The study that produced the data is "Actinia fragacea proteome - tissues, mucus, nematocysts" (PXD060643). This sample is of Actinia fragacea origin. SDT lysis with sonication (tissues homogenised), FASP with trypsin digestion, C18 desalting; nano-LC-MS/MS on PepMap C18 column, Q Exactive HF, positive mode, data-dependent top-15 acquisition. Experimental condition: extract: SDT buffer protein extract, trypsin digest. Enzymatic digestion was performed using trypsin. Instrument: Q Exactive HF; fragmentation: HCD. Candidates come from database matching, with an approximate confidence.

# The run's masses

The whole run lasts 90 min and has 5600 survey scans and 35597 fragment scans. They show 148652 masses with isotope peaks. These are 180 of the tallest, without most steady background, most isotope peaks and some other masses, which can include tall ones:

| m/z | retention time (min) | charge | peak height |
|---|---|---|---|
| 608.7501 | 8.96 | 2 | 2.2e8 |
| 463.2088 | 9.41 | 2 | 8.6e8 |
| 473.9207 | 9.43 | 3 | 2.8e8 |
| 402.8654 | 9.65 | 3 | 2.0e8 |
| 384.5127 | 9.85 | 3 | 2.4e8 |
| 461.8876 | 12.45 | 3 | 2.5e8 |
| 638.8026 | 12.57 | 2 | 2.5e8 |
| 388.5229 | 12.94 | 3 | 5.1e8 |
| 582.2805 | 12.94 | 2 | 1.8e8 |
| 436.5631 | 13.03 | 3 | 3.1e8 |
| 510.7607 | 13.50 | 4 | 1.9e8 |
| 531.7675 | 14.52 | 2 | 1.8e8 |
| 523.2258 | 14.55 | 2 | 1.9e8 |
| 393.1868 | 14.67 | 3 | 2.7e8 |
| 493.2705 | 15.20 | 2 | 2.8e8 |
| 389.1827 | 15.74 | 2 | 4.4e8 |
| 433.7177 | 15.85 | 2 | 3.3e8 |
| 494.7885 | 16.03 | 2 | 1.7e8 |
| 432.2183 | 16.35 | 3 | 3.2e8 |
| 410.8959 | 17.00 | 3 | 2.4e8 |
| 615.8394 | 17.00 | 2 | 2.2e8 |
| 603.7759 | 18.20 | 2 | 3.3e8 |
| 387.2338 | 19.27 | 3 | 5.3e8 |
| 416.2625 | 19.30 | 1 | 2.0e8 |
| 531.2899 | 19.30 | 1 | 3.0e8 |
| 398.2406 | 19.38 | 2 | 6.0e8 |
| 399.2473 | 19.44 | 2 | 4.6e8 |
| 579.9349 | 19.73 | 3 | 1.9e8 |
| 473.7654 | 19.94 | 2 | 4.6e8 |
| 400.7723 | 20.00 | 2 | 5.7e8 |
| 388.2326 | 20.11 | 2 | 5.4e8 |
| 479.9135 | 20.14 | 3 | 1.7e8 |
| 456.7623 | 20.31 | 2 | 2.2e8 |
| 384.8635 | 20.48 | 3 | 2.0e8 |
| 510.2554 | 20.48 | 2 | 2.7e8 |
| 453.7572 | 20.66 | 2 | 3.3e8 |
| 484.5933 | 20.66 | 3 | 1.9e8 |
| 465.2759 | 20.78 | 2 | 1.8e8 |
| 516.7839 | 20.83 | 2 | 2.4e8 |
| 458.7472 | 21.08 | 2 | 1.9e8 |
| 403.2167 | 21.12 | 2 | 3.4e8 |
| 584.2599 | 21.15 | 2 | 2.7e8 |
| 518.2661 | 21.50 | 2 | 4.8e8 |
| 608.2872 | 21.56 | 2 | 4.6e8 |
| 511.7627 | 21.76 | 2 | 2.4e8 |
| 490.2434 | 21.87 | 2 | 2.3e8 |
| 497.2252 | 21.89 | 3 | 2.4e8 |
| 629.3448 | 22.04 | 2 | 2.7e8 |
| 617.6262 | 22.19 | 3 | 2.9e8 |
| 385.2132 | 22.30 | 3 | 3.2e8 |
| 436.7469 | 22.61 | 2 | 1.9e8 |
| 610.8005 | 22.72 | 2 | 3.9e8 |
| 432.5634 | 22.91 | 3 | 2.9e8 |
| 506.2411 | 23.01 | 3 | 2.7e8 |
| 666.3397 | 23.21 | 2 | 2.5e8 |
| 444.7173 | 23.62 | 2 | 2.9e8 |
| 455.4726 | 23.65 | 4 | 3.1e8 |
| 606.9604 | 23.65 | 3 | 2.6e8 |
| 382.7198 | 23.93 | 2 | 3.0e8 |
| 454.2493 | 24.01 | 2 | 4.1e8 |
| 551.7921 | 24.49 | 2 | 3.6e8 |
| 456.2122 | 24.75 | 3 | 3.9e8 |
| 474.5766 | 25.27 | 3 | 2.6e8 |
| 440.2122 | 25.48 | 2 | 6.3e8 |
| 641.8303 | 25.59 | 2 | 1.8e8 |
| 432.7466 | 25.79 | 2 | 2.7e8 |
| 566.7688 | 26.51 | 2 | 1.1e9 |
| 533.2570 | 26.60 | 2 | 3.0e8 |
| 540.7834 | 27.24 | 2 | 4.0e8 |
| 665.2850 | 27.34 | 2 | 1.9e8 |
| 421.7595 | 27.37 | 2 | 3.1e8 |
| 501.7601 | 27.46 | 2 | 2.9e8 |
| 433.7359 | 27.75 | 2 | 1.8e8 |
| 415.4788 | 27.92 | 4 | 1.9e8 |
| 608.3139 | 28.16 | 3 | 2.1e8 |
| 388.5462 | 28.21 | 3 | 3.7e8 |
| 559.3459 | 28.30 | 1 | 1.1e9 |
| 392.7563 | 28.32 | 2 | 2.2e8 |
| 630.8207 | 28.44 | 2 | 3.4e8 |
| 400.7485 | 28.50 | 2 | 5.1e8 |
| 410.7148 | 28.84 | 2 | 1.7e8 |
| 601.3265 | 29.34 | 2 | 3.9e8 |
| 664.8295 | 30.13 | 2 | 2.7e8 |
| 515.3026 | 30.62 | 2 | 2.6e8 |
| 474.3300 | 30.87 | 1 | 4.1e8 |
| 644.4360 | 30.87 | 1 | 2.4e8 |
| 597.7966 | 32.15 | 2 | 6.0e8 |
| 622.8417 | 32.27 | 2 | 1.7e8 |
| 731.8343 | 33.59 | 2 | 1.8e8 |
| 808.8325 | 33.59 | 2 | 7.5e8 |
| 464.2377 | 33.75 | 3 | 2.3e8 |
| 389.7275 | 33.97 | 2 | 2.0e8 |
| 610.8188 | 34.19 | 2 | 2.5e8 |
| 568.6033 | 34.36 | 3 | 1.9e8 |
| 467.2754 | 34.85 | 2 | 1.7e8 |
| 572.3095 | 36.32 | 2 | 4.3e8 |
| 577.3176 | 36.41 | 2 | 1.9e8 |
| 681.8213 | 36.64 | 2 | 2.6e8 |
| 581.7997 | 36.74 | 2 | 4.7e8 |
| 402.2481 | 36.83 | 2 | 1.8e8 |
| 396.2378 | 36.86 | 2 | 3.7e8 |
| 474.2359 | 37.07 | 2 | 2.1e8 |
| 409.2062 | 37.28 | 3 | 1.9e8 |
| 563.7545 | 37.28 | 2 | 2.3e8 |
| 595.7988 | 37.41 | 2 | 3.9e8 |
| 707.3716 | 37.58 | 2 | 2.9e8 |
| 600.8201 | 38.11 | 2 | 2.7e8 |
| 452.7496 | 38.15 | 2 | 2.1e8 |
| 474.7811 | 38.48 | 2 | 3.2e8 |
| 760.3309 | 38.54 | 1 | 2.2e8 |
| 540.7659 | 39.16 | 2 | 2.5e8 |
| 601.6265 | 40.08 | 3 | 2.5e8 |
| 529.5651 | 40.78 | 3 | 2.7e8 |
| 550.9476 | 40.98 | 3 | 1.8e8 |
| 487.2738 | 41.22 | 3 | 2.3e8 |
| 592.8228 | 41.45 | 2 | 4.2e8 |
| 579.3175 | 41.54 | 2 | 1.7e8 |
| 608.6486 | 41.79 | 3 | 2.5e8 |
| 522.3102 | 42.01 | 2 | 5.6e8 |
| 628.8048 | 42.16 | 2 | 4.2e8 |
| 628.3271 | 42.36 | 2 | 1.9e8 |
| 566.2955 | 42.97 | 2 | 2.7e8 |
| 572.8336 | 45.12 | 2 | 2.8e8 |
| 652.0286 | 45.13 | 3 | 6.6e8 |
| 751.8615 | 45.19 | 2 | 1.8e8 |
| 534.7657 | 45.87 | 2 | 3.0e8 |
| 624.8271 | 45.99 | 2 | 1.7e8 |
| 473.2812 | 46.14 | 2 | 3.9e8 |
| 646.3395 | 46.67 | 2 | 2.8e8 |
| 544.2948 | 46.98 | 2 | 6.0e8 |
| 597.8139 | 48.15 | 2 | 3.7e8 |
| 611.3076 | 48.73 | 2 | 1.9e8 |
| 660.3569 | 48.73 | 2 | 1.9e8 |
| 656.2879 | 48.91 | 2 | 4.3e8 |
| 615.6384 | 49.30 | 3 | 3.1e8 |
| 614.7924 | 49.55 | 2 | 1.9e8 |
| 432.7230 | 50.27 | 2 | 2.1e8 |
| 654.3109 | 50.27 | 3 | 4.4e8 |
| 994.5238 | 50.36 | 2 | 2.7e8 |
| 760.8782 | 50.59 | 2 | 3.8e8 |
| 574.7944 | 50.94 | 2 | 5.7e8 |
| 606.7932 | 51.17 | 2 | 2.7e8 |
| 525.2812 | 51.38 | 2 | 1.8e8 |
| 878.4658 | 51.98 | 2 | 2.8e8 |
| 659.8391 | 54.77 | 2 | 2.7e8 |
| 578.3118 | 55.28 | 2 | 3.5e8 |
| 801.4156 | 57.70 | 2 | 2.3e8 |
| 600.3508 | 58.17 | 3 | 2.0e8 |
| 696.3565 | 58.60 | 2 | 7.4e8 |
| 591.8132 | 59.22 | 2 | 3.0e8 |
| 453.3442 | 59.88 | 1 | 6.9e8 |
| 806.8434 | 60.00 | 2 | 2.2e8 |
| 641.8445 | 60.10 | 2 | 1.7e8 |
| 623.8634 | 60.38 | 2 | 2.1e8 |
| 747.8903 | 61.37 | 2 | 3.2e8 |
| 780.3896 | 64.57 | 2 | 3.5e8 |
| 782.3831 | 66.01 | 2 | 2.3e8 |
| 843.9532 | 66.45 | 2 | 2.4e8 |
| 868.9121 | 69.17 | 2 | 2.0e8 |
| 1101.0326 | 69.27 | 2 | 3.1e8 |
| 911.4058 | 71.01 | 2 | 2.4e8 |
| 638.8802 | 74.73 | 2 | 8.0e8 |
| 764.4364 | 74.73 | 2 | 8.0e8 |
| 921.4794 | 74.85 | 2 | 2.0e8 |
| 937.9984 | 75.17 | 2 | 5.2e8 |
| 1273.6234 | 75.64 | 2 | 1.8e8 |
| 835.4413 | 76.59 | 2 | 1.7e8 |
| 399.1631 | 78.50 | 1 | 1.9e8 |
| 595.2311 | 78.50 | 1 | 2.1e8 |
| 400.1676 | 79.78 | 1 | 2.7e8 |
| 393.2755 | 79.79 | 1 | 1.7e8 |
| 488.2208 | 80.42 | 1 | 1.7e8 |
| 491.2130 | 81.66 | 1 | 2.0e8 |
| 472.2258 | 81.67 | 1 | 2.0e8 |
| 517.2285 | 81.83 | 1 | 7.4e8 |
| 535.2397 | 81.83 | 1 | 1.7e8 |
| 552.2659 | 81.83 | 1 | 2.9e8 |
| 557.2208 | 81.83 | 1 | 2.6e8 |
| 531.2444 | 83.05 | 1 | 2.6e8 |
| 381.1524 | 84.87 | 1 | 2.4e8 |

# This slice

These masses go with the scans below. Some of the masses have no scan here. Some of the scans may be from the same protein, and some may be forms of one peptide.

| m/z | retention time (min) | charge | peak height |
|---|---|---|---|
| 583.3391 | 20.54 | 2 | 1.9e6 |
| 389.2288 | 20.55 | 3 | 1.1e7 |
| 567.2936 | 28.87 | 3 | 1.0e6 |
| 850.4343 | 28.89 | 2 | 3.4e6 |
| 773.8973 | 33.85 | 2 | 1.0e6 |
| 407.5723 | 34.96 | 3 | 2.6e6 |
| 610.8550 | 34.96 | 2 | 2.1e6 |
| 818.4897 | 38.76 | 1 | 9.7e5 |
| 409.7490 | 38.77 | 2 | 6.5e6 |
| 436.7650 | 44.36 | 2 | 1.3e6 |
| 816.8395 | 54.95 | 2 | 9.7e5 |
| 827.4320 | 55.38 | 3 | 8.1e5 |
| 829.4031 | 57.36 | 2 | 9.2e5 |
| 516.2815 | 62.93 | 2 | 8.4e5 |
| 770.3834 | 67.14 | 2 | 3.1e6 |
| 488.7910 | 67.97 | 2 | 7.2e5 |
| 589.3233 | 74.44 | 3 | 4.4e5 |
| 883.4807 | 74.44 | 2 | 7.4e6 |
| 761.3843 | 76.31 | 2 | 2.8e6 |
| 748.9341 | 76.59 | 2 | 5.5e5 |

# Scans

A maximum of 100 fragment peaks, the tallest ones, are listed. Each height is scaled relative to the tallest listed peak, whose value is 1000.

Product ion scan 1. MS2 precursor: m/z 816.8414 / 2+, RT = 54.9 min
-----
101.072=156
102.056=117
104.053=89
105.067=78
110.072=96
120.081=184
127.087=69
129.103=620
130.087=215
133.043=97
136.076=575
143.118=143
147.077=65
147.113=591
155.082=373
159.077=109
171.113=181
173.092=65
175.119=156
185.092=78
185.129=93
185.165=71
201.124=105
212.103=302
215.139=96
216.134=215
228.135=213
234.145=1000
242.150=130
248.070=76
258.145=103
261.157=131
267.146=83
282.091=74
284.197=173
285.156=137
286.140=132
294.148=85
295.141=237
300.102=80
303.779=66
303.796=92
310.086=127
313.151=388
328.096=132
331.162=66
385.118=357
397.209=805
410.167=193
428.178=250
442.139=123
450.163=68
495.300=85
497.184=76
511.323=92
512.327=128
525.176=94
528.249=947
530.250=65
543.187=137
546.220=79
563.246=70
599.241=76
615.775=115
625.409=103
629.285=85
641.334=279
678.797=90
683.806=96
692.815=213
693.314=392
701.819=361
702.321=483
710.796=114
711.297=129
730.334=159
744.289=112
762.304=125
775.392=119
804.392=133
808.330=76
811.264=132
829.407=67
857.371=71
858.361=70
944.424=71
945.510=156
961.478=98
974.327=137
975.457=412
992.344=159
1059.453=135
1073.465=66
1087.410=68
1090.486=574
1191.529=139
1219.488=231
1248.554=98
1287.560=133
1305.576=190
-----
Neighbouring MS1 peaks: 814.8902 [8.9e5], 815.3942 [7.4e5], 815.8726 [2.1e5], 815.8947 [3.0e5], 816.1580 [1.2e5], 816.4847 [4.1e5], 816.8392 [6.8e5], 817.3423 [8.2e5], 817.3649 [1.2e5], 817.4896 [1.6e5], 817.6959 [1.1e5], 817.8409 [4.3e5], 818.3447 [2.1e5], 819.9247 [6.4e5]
Annotated peaks: 175.119 [y_1] | 629.285 [y_4] | 730.334 [y_5] | 829.407 [y_6] | 944.424 [y_7] | 1059.453 [y_8] | 1219.488 [y_9] | 286.140 [b_3] | 258.145 [a_3] | 808.330 [parent-NH3^2] | 101.072 [Imm-Q] | 120.081 [Imm-F] | 133.043 [Imm-C(cam)]
Match: GDLQC(cam)DDVTFFC(cam)R
Certainty: 0.90
Protein: RNA helicase (LOC116304018, A0A6P8ITD3, Actinia tenebrosa)

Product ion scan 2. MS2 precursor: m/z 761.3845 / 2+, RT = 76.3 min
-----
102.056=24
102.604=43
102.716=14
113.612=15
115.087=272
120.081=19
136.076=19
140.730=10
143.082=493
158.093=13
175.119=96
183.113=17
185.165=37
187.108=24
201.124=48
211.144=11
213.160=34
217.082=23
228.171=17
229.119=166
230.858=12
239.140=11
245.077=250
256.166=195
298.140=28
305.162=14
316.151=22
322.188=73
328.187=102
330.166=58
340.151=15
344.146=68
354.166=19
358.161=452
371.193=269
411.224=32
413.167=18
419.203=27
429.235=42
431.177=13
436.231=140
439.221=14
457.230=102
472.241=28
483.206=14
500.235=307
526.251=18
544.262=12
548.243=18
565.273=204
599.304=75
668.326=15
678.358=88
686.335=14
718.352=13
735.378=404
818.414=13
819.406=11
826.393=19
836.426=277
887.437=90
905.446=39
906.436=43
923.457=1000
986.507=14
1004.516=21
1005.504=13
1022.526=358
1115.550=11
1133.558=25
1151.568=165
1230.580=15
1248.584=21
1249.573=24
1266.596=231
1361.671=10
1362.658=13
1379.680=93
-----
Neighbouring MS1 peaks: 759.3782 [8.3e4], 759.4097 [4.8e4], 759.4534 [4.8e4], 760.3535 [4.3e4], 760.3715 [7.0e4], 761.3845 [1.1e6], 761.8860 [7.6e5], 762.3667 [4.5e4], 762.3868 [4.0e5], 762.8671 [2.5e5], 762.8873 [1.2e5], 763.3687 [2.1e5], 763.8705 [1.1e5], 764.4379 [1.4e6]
Annotated peaks: 175.119 [y_1] | 923.457 [y_8] | 1022.526 [y_9] | 1151.568 [y_10] | 371.193 [b_4] | 500.235 [b_5] | 599.304 [b_6] | 158.093 [y_1-NH3] | 905.446 [y_8-H2O] | 906.436 [y_8-NH3] | 1004.516 [y_9-H2O] | 1005.504 [y_9-NH3] | 1133.558 [y_10-H2O] | 472.241 [a_5] | 330.166 [internal-EVT] | 102.056 [Imm-E] | 136.076 [Imm-Y]
Match: VAEAEVTAYNTTPR
Certainty: 0.40
Not ruled out: anything else (0.60)

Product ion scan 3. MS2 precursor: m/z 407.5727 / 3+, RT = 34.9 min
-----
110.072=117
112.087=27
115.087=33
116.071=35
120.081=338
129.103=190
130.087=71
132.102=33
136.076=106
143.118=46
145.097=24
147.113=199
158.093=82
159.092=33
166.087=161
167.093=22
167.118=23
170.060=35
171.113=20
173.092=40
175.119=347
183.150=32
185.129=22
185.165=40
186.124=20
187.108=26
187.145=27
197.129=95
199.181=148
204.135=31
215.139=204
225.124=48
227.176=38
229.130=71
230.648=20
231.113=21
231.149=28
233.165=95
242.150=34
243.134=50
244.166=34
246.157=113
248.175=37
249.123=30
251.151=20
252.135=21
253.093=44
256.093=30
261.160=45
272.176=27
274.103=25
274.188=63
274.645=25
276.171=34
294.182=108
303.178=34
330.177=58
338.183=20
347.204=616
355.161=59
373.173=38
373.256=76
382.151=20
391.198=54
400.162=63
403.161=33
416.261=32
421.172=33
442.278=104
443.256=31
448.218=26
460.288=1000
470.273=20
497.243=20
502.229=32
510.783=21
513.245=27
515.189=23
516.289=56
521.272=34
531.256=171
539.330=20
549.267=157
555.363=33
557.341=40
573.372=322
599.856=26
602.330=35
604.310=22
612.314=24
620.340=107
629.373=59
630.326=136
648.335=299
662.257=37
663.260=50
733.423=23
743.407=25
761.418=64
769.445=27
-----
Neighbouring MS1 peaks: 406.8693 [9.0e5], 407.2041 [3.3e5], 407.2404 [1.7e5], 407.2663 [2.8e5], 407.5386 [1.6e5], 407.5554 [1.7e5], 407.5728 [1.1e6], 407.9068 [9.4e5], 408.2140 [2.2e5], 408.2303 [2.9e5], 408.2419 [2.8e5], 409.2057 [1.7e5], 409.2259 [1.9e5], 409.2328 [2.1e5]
Annotated peaks: 175.119 [y_1] | 246.157 [y_2] | 347.204 [y_3] | 460.288 [y_4] | 230.648 [y_4^2] | 573.372 [y_5] | 276.171 [b_2] | 391.198 [b_3] | 448.218 [b_4] | 549.267 [b_5] | 648.335 [b_6] | 761.418 [b_7] | 158.093 [y_1-NH3] | 229.130 [y_2-NH3] | 330.177 [y_3-NH3] | 442.278 [y_4-H2O] | 555.363 [y_5-H2O] | 531.256 [b_5-H2O] | 630.326 [b_6-H2O] | 743.407 [b_7-H2O] | 248.175 [a_2] | 521.272 [a_5] | 620.340 [a_6] | 733.423 [a_7] | 145.097 [internal-TA-CO] | 173.092 [internal-TA] | 187.145 [internal-LT-CO] | 197.129 [internal-LT-H2O] | 199.181 [internal-IL-CO] | 215.139 [internal-LT] | 227.176 [internal-IL] | 256.093 [internal-DGT-H2O] | 274.103 [internal-DGT] | 373.173 [internal-DGTV] | 421.172 [internal-FDGT] | 112.087 [Imm-R-NH3] | 120.081 [Imm-F]
Match: KFDGTVILTAR
Certainty: 0.99
Protein: carbonyl reductase (NADPH) (LOC116298141, A0A6P8I3G2, Actinia tenebrosa)

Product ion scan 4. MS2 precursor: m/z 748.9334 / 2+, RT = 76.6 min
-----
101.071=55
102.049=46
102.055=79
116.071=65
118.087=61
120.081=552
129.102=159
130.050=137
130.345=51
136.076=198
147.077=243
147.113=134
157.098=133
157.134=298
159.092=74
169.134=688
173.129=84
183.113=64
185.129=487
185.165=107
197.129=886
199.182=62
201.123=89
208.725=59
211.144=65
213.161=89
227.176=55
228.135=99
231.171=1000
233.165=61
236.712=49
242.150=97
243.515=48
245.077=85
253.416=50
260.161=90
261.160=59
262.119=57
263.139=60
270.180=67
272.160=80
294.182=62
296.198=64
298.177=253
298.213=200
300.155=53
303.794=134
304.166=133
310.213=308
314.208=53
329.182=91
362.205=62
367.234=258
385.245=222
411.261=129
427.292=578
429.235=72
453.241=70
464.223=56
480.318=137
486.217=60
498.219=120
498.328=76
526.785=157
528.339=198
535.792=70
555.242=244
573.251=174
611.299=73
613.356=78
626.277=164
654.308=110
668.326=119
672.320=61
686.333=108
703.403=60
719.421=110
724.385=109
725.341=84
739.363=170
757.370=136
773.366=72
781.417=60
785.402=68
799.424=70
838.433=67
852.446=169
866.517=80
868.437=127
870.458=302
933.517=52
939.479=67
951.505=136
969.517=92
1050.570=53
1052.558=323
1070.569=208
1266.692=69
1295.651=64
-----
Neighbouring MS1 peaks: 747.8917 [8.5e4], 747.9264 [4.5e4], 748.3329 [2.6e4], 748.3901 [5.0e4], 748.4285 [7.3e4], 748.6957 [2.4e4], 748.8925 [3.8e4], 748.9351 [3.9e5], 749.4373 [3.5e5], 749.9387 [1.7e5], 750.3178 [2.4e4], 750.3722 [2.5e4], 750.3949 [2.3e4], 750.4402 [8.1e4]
Annotated peaks: 118.087 [y_1] | 231.171 [y_2] | 427.292 [y_4] | 528.339 [y_5] | 185.129 [b_2] | 298.213 [b_3] | 385.245 [b_4] | 498.328 [b_5] | 613.356 [b_6] | 799.424 [b_8] | 870.458 [b_9] | 969.517 [b_10] | 1070.569 [b_11] | 1266.692 [b_13] | 213.161 [y_2-H2O] | 367.234 [b_4-H2O] | 480.318 [b_5-H2O] | 724.385 [b_7-H2O] | 781.417 [b_8-H2O] | 852.446 [b_9-H2O] | 1052.558 [b_11-H2O] | 157.134 [a_2] | 228.135 [internal-GAV] | 272.160 [internal-AVT] | 296.198 [internal-LLS-H2O] | 298.177 [internal-VTP] | 310.213 [internal-PVL] | 314.208 [internal-LLS] | 329.182 [internal-GAVT] | 411.261 [internal-TPVL] | 429.235 [internal-LSID] | 102.055 [Imm-E]
Match: ALLSIDEGAVTPVLV
Certainty: 0.99
Protein: carbonyl reductase (NADPH) (LOC116298141, A0A6P8I3G2, Actinia tenebrosa)

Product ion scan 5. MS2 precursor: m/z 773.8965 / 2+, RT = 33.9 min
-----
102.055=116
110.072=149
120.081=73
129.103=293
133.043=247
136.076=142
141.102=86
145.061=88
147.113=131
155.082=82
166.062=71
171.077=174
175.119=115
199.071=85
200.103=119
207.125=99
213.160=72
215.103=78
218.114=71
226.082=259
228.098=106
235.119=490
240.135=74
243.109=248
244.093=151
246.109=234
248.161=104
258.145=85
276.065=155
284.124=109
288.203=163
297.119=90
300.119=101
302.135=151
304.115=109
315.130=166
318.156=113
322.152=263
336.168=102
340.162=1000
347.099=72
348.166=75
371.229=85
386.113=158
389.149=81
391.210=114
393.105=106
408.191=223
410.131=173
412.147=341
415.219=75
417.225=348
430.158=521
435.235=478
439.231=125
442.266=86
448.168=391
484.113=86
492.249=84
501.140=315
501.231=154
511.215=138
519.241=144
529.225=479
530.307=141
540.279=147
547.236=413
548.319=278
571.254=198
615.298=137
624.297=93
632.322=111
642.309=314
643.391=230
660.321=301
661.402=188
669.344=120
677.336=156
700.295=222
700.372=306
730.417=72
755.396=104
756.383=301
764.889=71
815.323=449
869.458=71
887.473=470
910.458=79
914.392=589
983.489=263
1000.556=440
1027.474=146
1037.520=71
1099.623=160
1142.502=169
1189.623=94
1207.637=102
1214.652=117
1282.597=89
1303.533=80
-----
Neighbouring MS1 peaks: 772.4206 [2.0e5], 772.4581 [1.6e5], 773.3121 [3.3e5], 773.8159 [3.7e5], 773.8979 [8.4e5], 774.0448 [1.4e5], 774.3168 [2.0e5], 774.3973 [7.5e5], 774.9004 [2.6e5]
Annotated peaks: nothing assigned
Match: no reliable match

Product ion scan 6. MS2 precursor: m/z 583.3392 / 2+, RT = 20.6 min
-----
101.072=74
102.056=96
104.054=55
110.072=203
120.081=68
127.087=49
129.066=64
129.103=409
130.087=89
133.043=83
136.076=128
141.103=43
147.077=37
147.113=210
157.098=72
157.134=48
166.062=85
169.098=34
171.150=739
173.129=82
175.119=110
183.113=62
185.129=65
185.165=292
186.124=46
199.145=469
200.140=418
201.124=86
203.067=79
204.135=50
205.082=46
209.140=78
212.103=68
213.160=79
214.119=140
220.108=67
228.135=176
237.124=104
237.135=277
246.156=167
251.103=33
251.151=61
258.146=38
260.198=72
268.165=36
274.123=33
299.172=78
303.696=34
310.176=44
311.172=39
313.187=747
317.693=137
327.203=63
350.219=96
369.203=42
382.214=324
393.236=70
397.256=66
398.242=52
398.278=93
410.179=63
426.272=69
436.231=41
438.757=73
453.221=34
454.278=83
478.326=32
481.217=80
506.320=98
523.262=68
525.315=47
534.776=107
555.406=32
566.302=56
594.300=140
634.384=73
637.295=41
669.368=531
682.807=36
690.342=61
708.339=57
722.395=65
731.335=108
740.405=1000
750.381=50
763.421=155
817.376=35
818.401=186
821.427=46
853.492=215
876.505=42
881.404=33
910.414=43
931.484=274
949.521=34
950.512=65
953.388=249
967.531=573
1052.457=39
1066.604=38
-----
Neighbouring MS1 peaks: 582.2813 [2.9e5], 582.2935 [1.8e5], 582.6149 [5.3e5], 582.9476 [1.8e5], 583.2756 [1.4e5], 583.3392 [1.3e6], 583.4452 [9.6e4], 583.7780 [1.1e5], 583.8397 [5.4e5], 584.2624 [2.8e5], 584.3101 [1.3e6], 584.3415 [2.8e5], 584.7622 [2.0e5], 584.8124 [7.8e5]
Annotated peaks: 147.113 [y_1] | 260.198 [y_2] | 397.256 [y_3] | 454.278 [y_4] | 525.315 [y_5] | 669.368 [y_7] | 740.405 [y_8] | 853.492 [y_9] | 967.531 [y_10] | 1066.604 [y_11] | 199.145 [b_2] | 313.187 [b_3] | 426.272 [b_4] | 129.103 [y_1-H2O] | 130.087 [y_1-NH3] | 722.395 [y_8-H2O] | 949.521 [y_10-H2O] | 950.512 [y_10-NH3] | 171.150 [a_2] | 398.278 [a_4] | 101.072 [internal-GA-CO] | 129.066 [internal-GA] | 157.134 [internal-IA-CO] | 185.129 [internal-IA] | 186.124 [internal-VN-CO] | 200.140 [internal-NI-CO] | 214.119 [internal-VN] | 228.135 [internal-NI] | 251.151 [internal-HL] | 299.172 [internal-NIA] | 327.203 [internal-VNI] | 398.242 [internal-VNIA] | 110.072 [Imm-H]
Match: VVNIASGAGHLK
Certainty: 0.99
Protein: carbonyl reductase (NADPH) (LOC116298141, A0A6P8I3G2, Actinia tenebrosa)

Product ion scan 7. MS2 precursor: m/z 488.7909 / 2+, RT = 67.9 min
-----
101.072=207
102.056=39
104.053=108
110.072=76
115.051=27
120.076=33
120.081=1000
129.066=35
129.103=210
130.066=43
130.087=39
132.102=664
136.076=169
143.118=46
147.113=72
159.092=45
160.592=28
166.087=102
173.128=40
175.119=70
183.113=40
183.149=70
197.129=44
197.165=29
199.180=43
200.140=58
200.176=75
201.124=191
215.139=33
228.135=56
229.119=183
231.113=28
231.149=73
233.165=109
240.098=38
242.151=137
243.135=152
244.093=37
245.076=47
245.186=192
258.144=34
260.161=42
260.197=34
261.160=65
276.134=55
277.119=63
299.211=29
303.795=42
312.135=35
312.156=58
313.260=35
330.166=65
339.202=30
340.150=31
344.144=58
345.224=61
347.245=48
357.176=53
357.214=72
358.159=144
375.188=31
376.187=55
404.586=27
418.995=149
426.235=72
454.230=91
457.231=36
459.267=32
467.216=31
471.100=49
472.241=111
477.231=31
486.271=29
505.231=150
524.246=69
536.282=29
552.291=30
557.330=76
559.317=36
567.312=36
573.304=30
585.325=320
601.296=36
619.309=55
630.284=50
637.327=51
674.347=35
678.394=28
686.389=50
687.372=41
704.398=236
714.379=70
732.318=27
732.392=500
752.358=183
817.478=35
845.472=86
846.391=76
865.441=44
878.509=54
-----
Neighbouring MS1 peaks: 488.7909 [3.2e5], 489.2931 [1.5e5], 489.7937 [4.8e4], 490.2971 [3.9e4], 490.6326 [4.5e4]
Annotated peaks: nothing assigned
Match: no reliable match

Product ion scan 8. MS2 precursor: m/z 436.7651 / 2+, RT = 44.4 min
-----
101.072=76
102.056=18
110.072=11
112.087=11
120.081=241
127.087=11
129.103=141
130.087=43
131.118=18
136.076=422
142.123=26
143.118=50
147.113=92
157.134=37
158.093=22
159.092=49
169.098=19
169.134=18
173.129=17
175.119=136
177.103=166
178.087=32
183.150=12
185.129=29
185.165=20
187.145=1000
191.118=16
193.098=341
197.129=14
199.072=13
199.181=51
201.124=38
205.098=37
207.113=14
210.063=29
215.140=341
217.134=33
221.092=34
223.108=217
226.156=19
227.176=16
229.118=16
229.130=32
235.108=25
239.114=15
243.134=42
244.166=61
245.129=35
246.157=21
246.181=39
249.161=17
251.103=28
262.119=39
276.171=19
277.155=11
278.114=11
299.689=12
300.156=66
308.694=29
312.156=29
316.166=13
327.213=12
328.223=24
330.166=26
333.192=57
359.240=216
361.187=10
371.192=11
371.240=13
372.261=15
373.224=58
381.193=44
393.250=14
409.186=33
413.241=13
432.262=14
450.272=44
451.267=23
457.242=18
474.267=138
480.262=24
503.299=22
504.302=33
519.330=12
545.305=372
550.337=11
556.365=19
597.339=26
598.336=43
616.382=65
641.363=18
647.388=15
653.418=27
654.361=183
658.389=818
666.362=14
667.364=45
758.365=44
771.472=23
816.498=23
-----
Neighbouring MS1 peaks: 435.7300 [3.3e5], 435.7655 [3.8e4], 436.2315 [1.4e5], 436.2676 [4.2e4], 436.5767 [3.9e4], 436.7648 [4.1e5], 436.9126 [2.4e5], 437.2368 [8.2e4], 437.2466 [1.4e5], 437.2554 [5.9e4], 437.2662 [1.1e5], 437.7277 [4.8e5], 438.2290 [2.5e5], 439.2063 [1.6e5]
Annotated peaks: 175.119 [y_1] | 246.157 [y_2] | 359.240 [y_3] | 474.267 [y_4] | 545.305 [y_5] | 658.389 [y_6] | 771.472 [y_7] | 215.140 [b_2] | 328.223 [b_3] | 158.093 [y_1-NH3] | 229.130 [y_2-NH3] | 457.242 [y_4-NH3] | 641.363 [y_6-NH3] | 197.129 [b_2-H2O] | 187.145 [a_2] | 157.134 [internal-LA-CO] | 185.129 [internal-LA] | 199.181 [internal-LL-CO] | 201.124 [internal-DL-CO] | 227.176 [internal-LL] | 229.118 [internal-DL] | 300.156 [internal-LAD] | 371.192 [internal-ADLA] | 413.241 [internal-LLAD] | 112.087 [Imm-R-NH3]
Match: TLLADLAR
Certainty: 0.99
Protein: Dynactin subunit 1-like (LOC116302248, A0A6P8IKZ8, Actinia tenebrosa)
Likely interfering peptide: GYGFGFVK, 2+, precursor 437.73. Ions: 147.113 [y_1] | 221.092 [b_2] | 246.181 [y_2] | 278.114 [b_3] | 393.250 [y_3] | 450.272 [y_4] | 597.339 [y_5] | 654.361 [y_6]

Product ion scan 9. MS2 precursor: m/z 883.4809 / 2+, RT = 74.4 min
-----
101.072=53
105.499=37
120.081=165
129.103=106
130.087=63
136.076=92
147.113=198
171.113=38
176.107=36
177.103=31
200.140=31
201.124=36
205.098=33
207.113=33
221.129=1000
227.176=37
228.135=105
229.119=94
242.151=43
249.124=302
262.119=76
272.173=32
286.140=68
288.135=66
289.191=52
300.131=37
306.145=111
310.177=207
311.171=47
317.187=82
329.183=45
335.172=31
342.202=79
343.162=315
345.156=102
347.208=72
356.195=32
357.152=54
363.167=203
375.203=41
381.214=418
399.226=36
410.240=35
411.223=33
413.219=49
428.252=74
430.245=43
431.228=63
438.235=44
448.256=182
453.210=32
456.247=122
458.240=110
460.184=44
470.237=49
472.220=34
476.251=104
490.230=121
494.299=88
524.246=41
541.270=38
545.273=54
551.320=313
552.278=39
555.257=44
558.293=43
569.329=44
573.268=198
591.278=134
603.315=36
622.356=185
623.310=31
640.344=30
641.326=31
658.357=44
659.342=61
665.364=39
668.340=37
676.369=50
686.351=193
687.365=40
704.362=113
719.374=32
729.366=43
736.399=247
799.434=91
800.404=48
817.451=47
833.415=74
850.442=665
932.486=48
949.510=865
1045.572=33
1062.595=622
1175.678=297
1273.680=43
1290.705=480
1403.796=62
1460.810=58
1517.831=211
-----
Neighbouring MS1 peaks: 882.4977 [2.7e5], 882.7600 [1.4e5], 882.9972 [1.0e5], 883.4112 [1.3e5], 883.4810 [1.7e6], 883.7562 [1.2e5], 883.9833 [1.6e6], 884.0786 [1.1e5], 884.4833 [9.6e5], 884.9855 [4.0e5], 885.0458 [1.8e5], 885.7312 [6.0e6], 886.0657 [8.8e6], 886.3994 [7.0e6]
Annotated peaks: 147.113 [y_1] | 310.177 [y_2] | 381.214 [y_3] | 494.299 [y_4] | 551.320 [y_5] | 622.356 [y_6] | 736.399 [y_7] | 850.442 [y_8] | 949.510 [y_9] | 1062.595 [y_10] | 1175.678 [y_11] | 1290.705 [y_12] | 1403.796 [y_13] | 1460.810 [y_14] | 1517.831 [y_15] | 249.124 [b_2] | 306.145 [b_3] | 363.167 [b_4] | 476.251 [b_5] | 591.278 [b_6] | 704.362 [b_7] | 817.451 [b_8] | 129.103 [y_1-H2O] | 130.087 [y_1-NH3] | 719.374 [y_7-NH3] | 833.415 [y_8-NH3] | 932.486 [y_9-NH3] | 1045.572 [y_10-NH3] | 1273.680 [y_12-NH3] | 288.135 [b_3-H2O] | 345.156 [b_4-H2O] | 458.240 [b_5-H2O] | 573.268 [b_6-H2O] | 686.351 [b_7-H2O] | 799.434 [b_8-H2O] | 221.129 [a_2] | 335.172 [a_4] | 448.256 [a_5] | 676.369 [a_7] | 171.113 [internal-GL] | 177.103 [internal-FG-CO] | 201.124 [internal-LD-CO] | 205.098 [internal-FG] | 227.176 [internal-LL] | 228.135 [internal-GGL] | 229.119 [internal-LD] | 242.151 [internal-AGI] | 262.119 [internal-FGG] | 286.140 [internal-GLD] | 300.131 [internal-NNA] | 342.202 [internal-LDL] | 343.162 [internal-GGLD] | 356.195 [internal-NAGI] | 357.152 [internal-NNAG] | 375.203 [internal-FGGL] | 399.226 [internal-GLDL] | 120.081 [Imm-F] | 136.076 [Imm-Y]
Match: TFGGLDLLVNNAGIAYK
Certainty: 0.99
Protein: carbonyl reductase (NADPH) (LOC116298141, A0A6P8I3G2, Actinia tenebrosa)

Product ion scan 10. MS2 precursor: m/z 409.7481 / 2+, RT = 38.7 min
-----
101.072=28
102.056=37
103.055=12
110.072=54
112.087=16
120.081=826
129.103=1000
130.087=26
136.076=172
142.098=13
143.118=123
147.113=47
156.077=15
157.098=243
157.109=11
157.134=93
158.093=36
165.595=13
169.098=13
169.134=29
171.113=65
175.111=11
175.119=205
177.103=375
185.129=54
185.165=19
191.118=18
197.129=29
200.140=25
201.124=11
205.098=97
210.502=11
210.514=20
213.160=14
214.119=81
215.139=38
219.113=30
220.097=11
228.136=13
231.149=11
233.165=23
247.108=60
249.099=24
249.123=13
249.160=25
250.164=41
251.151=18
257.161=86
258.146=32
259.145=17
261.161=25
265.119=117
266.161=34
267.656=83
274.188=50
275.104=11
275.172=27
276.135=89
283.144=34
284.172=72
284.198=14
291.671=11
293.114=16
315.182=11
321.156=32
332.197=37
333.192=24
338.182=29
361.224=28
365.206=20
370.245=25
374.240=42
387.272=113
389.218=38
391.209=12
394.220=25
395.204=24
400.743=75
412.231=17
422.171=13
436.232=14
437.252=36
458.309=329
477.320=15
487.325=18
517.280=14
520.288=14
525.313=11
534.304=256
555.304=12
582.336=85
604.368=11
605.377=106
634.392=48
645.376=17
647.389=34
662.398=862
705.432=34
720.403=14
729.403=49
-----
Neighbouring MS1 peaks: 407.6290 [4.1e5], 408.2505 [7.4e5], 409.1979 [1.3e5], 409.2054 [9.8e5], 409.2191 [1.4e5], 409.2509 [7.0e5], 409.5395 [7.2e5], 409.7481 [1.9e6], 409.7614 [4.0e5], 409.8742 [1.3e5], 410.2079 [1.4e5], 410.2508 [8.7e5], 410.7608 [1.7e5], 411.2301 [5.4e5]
Annotated peaks: 175.119 [y_1] | 274.188 [y_2] | 387.272 [y_3] | 458.309 [y_4] | 605.377 [y_5] | 662.398 [y_6] | 157.098 [b_2] | 214.119 [b_3] | 157.109 [y_1-H2O] | 158.093 [y_1-NH3] | 257.161 [y_2-NH3] | 370.245 [y_3-NH3] | 645.376 [y_6-NH3] | 129.103 [a_2] | 400.743 [parent-H2O^2] | 157.134 [internal-AI-CO] | 185.129 [internal-AI] | 185.165 [internal-IV-CO] | 191.118 [internal-FA-CO] | 213.160 [internal-IV] | 219.113 [internal-FA] | 276.135 [internal-GFA] | 284.198 [internal-AIV] | 332.197 [internal-FAI] | 389.218 [internal-GFAI] | 112.087 [Imm-R-NH3] | 120.081 [Imm-F]
Match: GVGFAIVR
Certainty: 0.99
Protein: carbonyl reductase (NADPH) (LOC116298141, A0A6P8I3G2, Actinia tenebrosa)
Likely interfering peptide: GFEYFGIQHK, 3+, precursor 409.21. Ions: 147.113 [y_1] | 205.098 [b_2] | 284.172 [y_2] | 412.231 [y_3] | 525.313 [y_4] | 582.336 [y_5] | 729.403 [y_6]

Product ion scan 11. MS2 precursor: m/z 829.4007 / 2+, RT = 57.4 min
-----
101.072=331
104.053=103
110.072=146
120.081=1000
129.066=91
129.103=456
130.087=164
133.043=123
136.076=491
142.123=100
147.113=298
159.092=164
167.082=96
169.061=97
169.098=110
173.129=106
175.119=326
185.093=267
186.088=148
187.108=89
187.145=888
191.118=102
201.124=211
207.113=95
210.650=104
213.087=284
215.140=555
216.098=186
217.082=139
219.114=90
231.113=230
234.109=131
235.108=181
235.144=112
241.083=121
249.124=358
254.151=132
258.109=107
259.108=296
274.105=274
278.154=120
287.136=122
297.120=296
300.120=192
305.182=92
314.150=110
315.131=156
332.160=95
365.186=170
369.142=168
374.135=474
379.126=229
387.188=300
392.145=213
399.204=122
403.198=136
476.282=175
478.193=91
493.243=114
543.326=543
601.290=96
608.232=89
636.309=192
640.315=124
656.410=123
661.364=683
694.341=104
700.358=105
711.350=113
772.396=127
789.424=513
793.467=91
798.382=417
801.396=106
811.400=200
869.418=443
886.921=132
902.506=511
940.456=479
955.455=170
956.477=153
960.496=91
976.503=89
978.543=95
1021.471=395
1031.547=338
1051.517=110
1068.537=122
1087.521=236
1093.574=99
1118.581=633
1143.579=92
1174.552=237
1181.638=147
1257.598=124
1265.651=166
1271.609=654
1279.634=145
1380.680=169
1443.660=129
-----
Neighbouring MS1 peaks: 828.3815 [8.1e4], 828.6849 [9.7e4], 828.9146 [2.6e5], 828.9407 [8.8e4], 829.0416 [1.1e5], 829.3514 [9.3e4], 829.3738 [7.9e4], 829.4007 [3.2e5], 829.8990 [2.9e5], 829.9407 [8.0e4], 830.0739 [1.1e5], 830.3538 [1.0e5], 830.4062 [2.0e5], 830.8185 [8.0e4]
Annotated peaks: 175.119 [y_1] | 476.282 [y_4] | 661.364 [y_6] | 789.424 [y_7] | 902.506 [y_8] | 1031.547 [y_9] | 1118.581 [y_10] | 1265.651 [y_11] | 1380.680 [y_12] | 392.145 [b_3] | 772.396 [y_7-NH3] | 259.108 [b_2-H2O] | 374.135 [b_3-H2O] | 608.232 [b_5-H2O] | 249.124 [a_2] | 287.136 [internal-GQT] | 101.072 [Imm-Q] | 120.081 [Imm-F]
Match: EFDFSELQGQTTVR selected as M+1
Certainty: 0.99
Protein: UPF0577 protein KIAA1324-like (LOC116307539, A0A6P8JA27, Actinia tenebrosa)

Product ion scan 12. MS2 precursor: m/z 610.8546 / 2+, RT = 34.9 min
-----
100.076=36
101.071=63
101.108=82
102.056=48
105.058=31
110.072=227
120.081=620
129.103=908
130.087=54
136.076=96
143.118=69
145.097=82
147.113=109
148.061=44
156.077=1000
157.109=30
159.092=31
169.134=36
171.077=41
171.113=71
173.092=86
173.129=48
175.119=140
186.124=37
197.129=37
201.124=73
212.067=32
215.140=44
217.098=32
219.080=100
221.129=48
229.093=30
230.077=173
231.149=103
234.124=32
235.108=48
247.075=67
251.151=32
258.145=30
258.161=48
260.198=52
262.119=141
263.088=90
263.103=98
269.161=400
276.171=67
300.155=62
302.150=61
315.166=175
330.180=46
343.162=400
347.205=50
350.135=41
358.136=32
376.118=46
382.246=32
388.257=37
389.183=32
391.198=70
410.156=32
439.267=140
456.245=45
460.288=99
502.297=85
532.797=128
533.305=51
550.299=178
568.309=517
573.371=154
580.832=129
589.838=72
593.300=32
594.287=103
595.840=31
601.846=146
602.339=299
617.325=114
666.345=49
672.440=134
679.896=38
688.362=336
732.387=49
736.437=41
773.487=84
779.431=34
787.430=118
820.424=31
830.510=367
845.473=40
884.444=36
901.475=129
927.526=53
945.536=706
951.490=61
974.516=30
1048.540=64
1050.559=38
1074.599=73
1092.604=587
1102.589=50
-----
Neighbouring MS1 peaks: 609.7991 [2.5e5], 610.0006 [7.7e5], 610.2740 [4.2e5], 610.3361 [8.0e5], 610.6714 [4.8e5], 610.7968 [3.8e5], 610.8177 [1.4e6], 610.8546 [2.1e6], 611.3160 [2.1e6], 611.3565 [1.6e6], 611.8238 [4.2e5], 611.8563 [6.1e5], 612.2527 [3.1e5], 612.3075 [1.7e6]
Same neutral mass as scan 3, at another charge and at about the same time. Recurring here: that scan's b_2, b_3, y_1, y_3, y_4 and y_5.
Annotated peaks: 175.119 [y_1] | 347.205 [y_3] | 460.288 [y_4] | 573.371 [y_5] | 672.440 [y_6] | 773.487 [y_7] | 830.510 [y_8] | 945.536 [y_9] | 1092.604 [y_10] | 276.171 [b_2] | 391.198 [b_3] | 157.109 [y_1-H2O] | 330.180 [y_3-NH3] | 927.526 [y_9-H2O] | 1074.599 [y_10-H2O] | 258.161 [b_2-H2O] | 101.108 [a_1] | 601.846 [parent-H2O^2] | 602.339 [parent-NH3^2] | 258.145 [internal-GTV] | 120.081 [Imm-F]
Match: KFDGTVILTAR
Certainty: 0.99
Protein: carbonyl reductase (NADPH) (LOC116298141, A0A6P8I3G2, Actinia tenebrosa)

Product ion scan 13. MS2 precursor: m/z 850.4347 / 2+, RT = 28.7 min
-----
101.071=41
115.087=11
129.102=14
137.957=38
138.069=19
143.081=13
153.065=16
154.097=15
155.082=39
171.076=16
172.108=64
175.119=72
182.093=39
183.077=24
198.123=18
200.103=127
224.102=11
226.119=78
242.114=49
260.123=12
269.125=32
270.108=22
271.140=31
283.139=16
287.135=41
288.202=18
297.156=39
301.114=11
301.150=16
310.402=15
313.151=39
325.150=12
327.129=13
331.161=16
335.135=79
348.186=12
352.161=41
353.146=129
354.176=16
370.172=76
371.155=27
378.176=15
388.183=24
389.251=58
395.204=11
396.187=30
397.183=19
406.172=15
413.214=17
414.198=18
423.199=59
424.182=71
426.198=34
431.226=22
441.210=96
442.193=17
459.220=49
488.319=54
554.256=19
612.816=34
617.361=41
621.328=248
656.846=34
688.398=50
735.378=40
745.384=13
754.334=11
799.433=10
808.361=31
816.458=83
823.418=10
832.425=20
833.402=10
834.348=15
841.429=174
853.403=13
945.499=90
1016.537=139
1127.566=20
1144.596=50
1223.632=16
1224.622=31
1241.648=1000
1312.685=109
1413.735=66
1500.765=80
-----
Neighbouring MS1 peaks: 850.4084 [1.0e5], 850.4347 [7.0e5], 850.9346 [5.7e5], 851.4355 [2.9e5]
Annotated peaks: 175.119 [y_1] | 288.202 [y_2] | 389.251 [y_3] | 488.319 [y_4] | 617.361 [y_5] | 688.398 [y_6] | 816.458 [y_7] | 945.499 [y_8] | 1016.537 [y_9] | 1144.596 [y_10] | 1241.648 [y_11] | 621.328 [y_11^2] | 1312.685 [y_12] | 656.846 [y_12^2] | 1413.735 [y_13] | 1500.765 [y_14] | 200.103 [b_2] | 287.135 [b_3] | 388.183 [b_4] | 459.220 [b_5] | 799.433 [y_7-NH3] | 1127.566 [y_10-NH3] | 1223.632 [y_11-H2O] | 1224.622 [y_11-NH3] | 612.816 [y_11-NH3^2] | 182.093 [b_2-H2O] | 183.077 [b_2-NH3] | 269.125 [b_3-H2O] | 270.108 [b_3-NH3] | 370.172 [b_4-H2O] | 371.155 [b_4-NH3] | 441.210 [b_5-H2O] | 442.193 [b_5-NH3] | 101.071 [a_1] | 172.108 [a_2] | 431.226 [a_5] | 841.429 [parent-H2O^2] | 198.123 [internal-PQ-CO] | 226.119 [internal-PQ] | 242.114 [internal-AST-H2O] | 260.123 [internal-AST] | 297.156 [internal-APQ] | 331.161 [internal-ASTA] | 426.198 [internal-PQAE] | 554.256 [internal-PQAEQ]
Match: QASTAPQAEQAEVTIR
Certainty: 0.99
Protein: carbonyl reductase (NADPH) (LOC116298141, A0A6P8I3G2, Actinia tenebrosa)

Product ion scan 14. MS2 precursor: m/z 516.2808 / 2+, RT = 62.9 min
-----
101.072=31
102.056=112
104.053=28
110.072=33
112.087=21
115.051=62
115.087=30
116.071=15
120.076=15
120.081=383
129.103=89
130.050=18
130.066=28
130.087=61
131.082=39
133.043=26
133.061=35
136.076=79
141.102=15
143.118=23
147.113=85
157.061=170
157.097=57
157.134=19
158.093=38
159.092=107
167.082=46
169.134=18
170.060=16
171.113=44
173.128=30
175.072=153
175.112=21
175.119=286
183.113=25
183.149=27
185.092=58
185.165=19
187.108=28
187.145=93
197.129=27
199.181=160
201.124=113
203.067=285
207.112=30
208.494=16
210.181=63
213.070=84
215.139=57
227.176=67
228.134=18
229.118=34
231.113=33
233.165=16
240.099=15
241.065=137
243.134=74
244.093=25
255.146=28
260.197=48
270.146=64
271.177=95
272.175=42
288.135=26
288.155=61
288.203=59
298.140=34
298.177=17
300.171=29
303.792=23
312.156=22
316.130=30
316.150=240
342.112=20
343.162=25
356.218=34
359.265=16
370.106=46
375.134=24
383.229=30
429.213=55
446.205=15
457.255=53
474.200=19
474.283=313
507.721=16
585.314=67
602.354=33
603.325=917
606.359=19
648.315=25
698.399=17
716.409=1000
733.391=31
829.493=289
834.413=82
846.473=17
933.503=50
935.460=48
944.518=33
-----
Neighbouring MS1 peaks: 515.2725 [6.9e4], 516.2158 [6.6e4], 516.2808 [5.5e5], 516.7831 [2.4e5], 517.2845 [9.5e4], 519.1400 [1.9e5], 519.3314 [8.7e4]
Annotated peaks: 175.119 [y_1] | 288.203 [y_2] | 474.283 [y_3] | 603.325 [y_4] | 716.409 [y_5] | 829.493 [y_6] | 944.518 [y_7] | 203.067 [b_2] | 316.150 [b_3] | 158.093 [y_1-NH3] | 271.177 [y_2-NH3] | 457.255 [y_3-NH3] | 585.314 [y_4-H2O] | 698.399 [y_5-H2O] | 298.140 [b_3-H2O] | 175.072 [a_2] | 288.155 [a_3] | 199.181 [internal-II-CO] | 201.124 [internal-DI-CO] | 215.139 [internal-IE-CO] | 227.176 [internal-II] | 229.118 [internal-DI] | 243.134 [internal-IE] | 272.175 [internal-WL-CO] | 288.135 [internal-EW-CO] | 300.171 [internal-WL] | 316.130 [internal-EW] | 356.218 [internal-IIE] | 429.213 [internal-IEW] | 102.056 [Imm-E] | 112.087 [Imm-R-NH3] | 159.092 [Imm-W]
Match: SDIIEWLR
Certainty: 0.99
Protein: Monoglyceride lipase-like (LOC116303292, A0A6P8IQG9, Actinia tenebrosa)

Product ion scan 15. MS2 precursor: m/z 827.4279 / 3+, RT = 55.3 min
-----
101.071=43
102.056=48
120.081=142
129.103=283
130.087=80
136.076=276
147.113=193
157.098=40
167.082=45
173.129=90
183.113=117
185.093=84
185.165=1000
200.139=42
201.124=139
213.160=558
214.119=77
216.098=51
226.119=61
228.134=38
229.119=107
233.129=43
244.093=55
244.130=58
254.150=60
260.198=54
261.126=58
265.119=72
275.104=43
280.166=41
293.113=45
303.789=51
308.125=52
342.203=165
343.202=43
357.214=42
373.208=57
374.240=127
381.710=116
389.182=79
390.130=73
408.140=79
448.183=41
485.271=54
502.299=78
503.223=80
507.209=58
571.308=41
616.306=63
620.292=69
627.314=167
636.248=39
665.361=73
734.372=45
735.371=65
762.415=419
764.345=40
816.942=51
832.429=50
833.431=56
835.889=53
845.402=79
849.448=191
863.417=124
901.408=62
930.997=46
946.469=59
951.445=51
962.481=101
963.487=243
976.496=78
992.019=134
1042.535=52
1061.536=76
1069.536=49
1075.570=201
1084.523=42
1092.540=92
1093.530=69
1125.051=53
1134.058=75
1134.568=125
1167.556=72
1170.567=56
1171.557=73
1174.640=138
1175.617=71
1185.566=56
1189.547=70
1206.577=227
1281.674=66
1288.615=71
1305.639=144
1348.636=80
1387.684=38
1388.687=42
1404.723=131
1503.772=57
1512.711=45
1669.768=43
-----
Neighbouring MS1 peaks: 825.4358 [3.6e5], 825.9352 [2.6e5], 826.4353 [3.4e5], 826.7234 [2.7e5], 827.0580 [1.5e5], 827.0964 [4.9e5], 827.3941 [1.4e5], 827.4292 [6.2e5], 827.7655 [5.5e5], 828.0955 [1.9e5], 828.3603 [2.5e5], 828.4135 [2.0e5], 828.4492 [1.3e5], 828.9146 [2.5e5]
Annotated peaks: 147.113 [y_1] | 260.198 [y_2] | 374.240 [y_3] | 502.299 [y_4] | 665.361 [y_5] | 762.415 [y_6] | 381.710 [y_6^2] | 849.448 [y_7] | 963.487 [y_8] | 1092.540 [y_9] | 1206.577 [y_10] | 1305.639 [y_11] | 1404.723 [y_12] | 1503.772 [y_13] | 1069.536 [y_18^2] | 1134.058 [y_19^2] | 213.160 [b_2] | 342.203 [b_3] | 620.292 [b_5] | 976.496 [b_8] | 1075.570 [b_9] | 1174.640 [b_10] | 129.103 [y_1-H2O] | 130.087 [y_1-NH3] | 357.214 [y_3-NH3] | 485.271 [y_4-NH3] | 832.429 [y_7-NH3] | 946.469 [y_8-NH3] | 1189.547 [y_10-NH3] | 1288.615 [y_11-NH3] | 1387.684 [y_12-NH3] | 1125.051 [y_19-H2O^2] | 185.165 [a_2] | 157.098 [internal-SP-CO] | 167.082 [internal-SP-H2O] | 185.093 [internal-SP] | 200.139 [internal-NI-CO] | 201.124 [internal-VE-CO] | 214.119 [internal-VN] | 216.098 [internal-NE-CO] | 228.134 [internal-NI] | 229.119 [internal-VE] | 233.129 [internal-PY-CO] | 244.093 [internal-NE] | 244.130 [internal-DK] | 261.126 [internal-PY] | 265.119 [internal-EY-CO] | 275.104 [internal-EY-H2O] | 293.113 [internal-EY] | 389.182 [internal-PYQ] | 390.130 [internal-EYD-H2O] | 408.140 [internal-EYD] | 503.223 [internal-PYQN] | 507.209 [internal-VEYD] | 616.306 [internal-PYQNI] | 101.071 [Imm-Q] | 102.056 [Imm-E] | 136.076 [Imm-Y] | 833.431 [y_7-NH3 M+1] | 1134.568 [y_19^2 M+1] | 1388.687 [y_12-NH3 M+1]
Match: LVEYDIDKVVVNENSPYQNIK selected as M+1
Certainty: 0.90
Protein: Spermine synthase-like (LOC116303166, A0A6P8INA0, Actinia tenebrosa)

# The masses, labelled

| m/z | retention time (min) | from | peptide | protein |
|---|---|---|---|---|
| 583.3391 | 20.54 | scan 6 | VVNIASGAGHLK | carbonyl reductase (NADPH) (A0A6P8I3G2) |
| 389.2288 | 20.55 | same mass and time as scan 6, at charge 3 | VVNIASGAGHLK | carbonyl reductase (NADPH) (A0A6P8I3G2) |
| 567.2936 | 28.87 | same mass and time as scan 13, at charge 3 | QASTAPQAEQAEVTIR | carbonyl reductase (NADPH) (A0A6P8I3G2) |
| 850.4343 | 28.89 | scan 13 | QASTAPQAEQAEVTIR | carbonyl reductase (NADPH) (A0A6P8I3G2) |
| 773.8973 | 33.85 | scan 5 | unassigned | - |
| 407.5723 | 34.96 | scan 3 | KFDGTVILTAR | carbonyl reductase (NADPH) (A0A6P8I3G2) |
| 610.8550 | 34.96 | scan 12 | KFDGTVILTAR | carbonyl reductase (NADPH) (A0A6P8I3G2) |
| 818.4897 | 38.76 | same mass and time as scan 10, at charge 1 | GVGFAIVR | carbonyl reductase (NADPH) (A0A6P8I3G2) |
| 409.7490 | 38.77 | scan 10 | GVGFAIVR | carbonyl reductase (NADPH) (A0A6P8I3G2) |
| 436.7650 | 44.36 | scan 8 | TLLADLAR | Dynactin subunit 1-like (A0A6P8IKZ8) |
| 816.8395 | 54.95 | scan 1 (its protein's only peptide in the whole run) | GDLQC(cam)DDVTFFC(cam)R | RNA helicase (A0A6P8ITD3) (rests on one peptide) |
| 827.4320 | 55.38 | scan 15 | LVEYDIDKVVVNENSPYQNIK selected as M+1 | Spermine synthase-like (A0A6P8INA0) |
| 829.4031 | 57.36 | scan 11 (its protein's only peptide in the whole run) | EFDFSELQGQTTVR selected as M+1 | UPF0577 protein KIAA1324-like (A0A6P8JA27) (rests on one peptide) |
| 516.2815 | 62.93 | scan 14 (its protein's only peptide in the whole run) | SDIIEWLR | Monoglyceride lipase-like (A0A6P8IQG9) (rests on one peptide) |
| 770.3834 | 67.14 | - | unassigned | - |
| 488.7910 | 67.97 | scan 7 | unassigned | - |
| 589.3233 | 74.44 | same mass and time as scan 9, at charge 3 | TFGGLDLLVNNAGIAYK | carbonyl reductase (NADPH) (A0A6P8I3G2) |
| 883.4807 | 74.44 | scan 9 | TFGGLDLLVNNAGIAYK | carbonyl reductase (NADPH) (A0A6P8I3G2) |
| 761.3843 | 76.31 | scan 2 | VAEAEVTAYNTTPR (only a guess) | - |
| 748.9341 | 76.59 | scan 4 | ALLSIDEGAVTPVLV | carbonyl reductase (NADPH) (A0A6P8I3G2) |

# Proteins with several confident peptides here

- Scans 3, 4, 6, 9, 10, 12 and 13: 6 peptides of carbonyl reductase (NADPH) (LOC116298141, A0A6P8I3G2, Actinia tenebrosa). These scans cover residues 14-21, 26-36, 78-110, 133-144 and 236-250 of its 272 residues.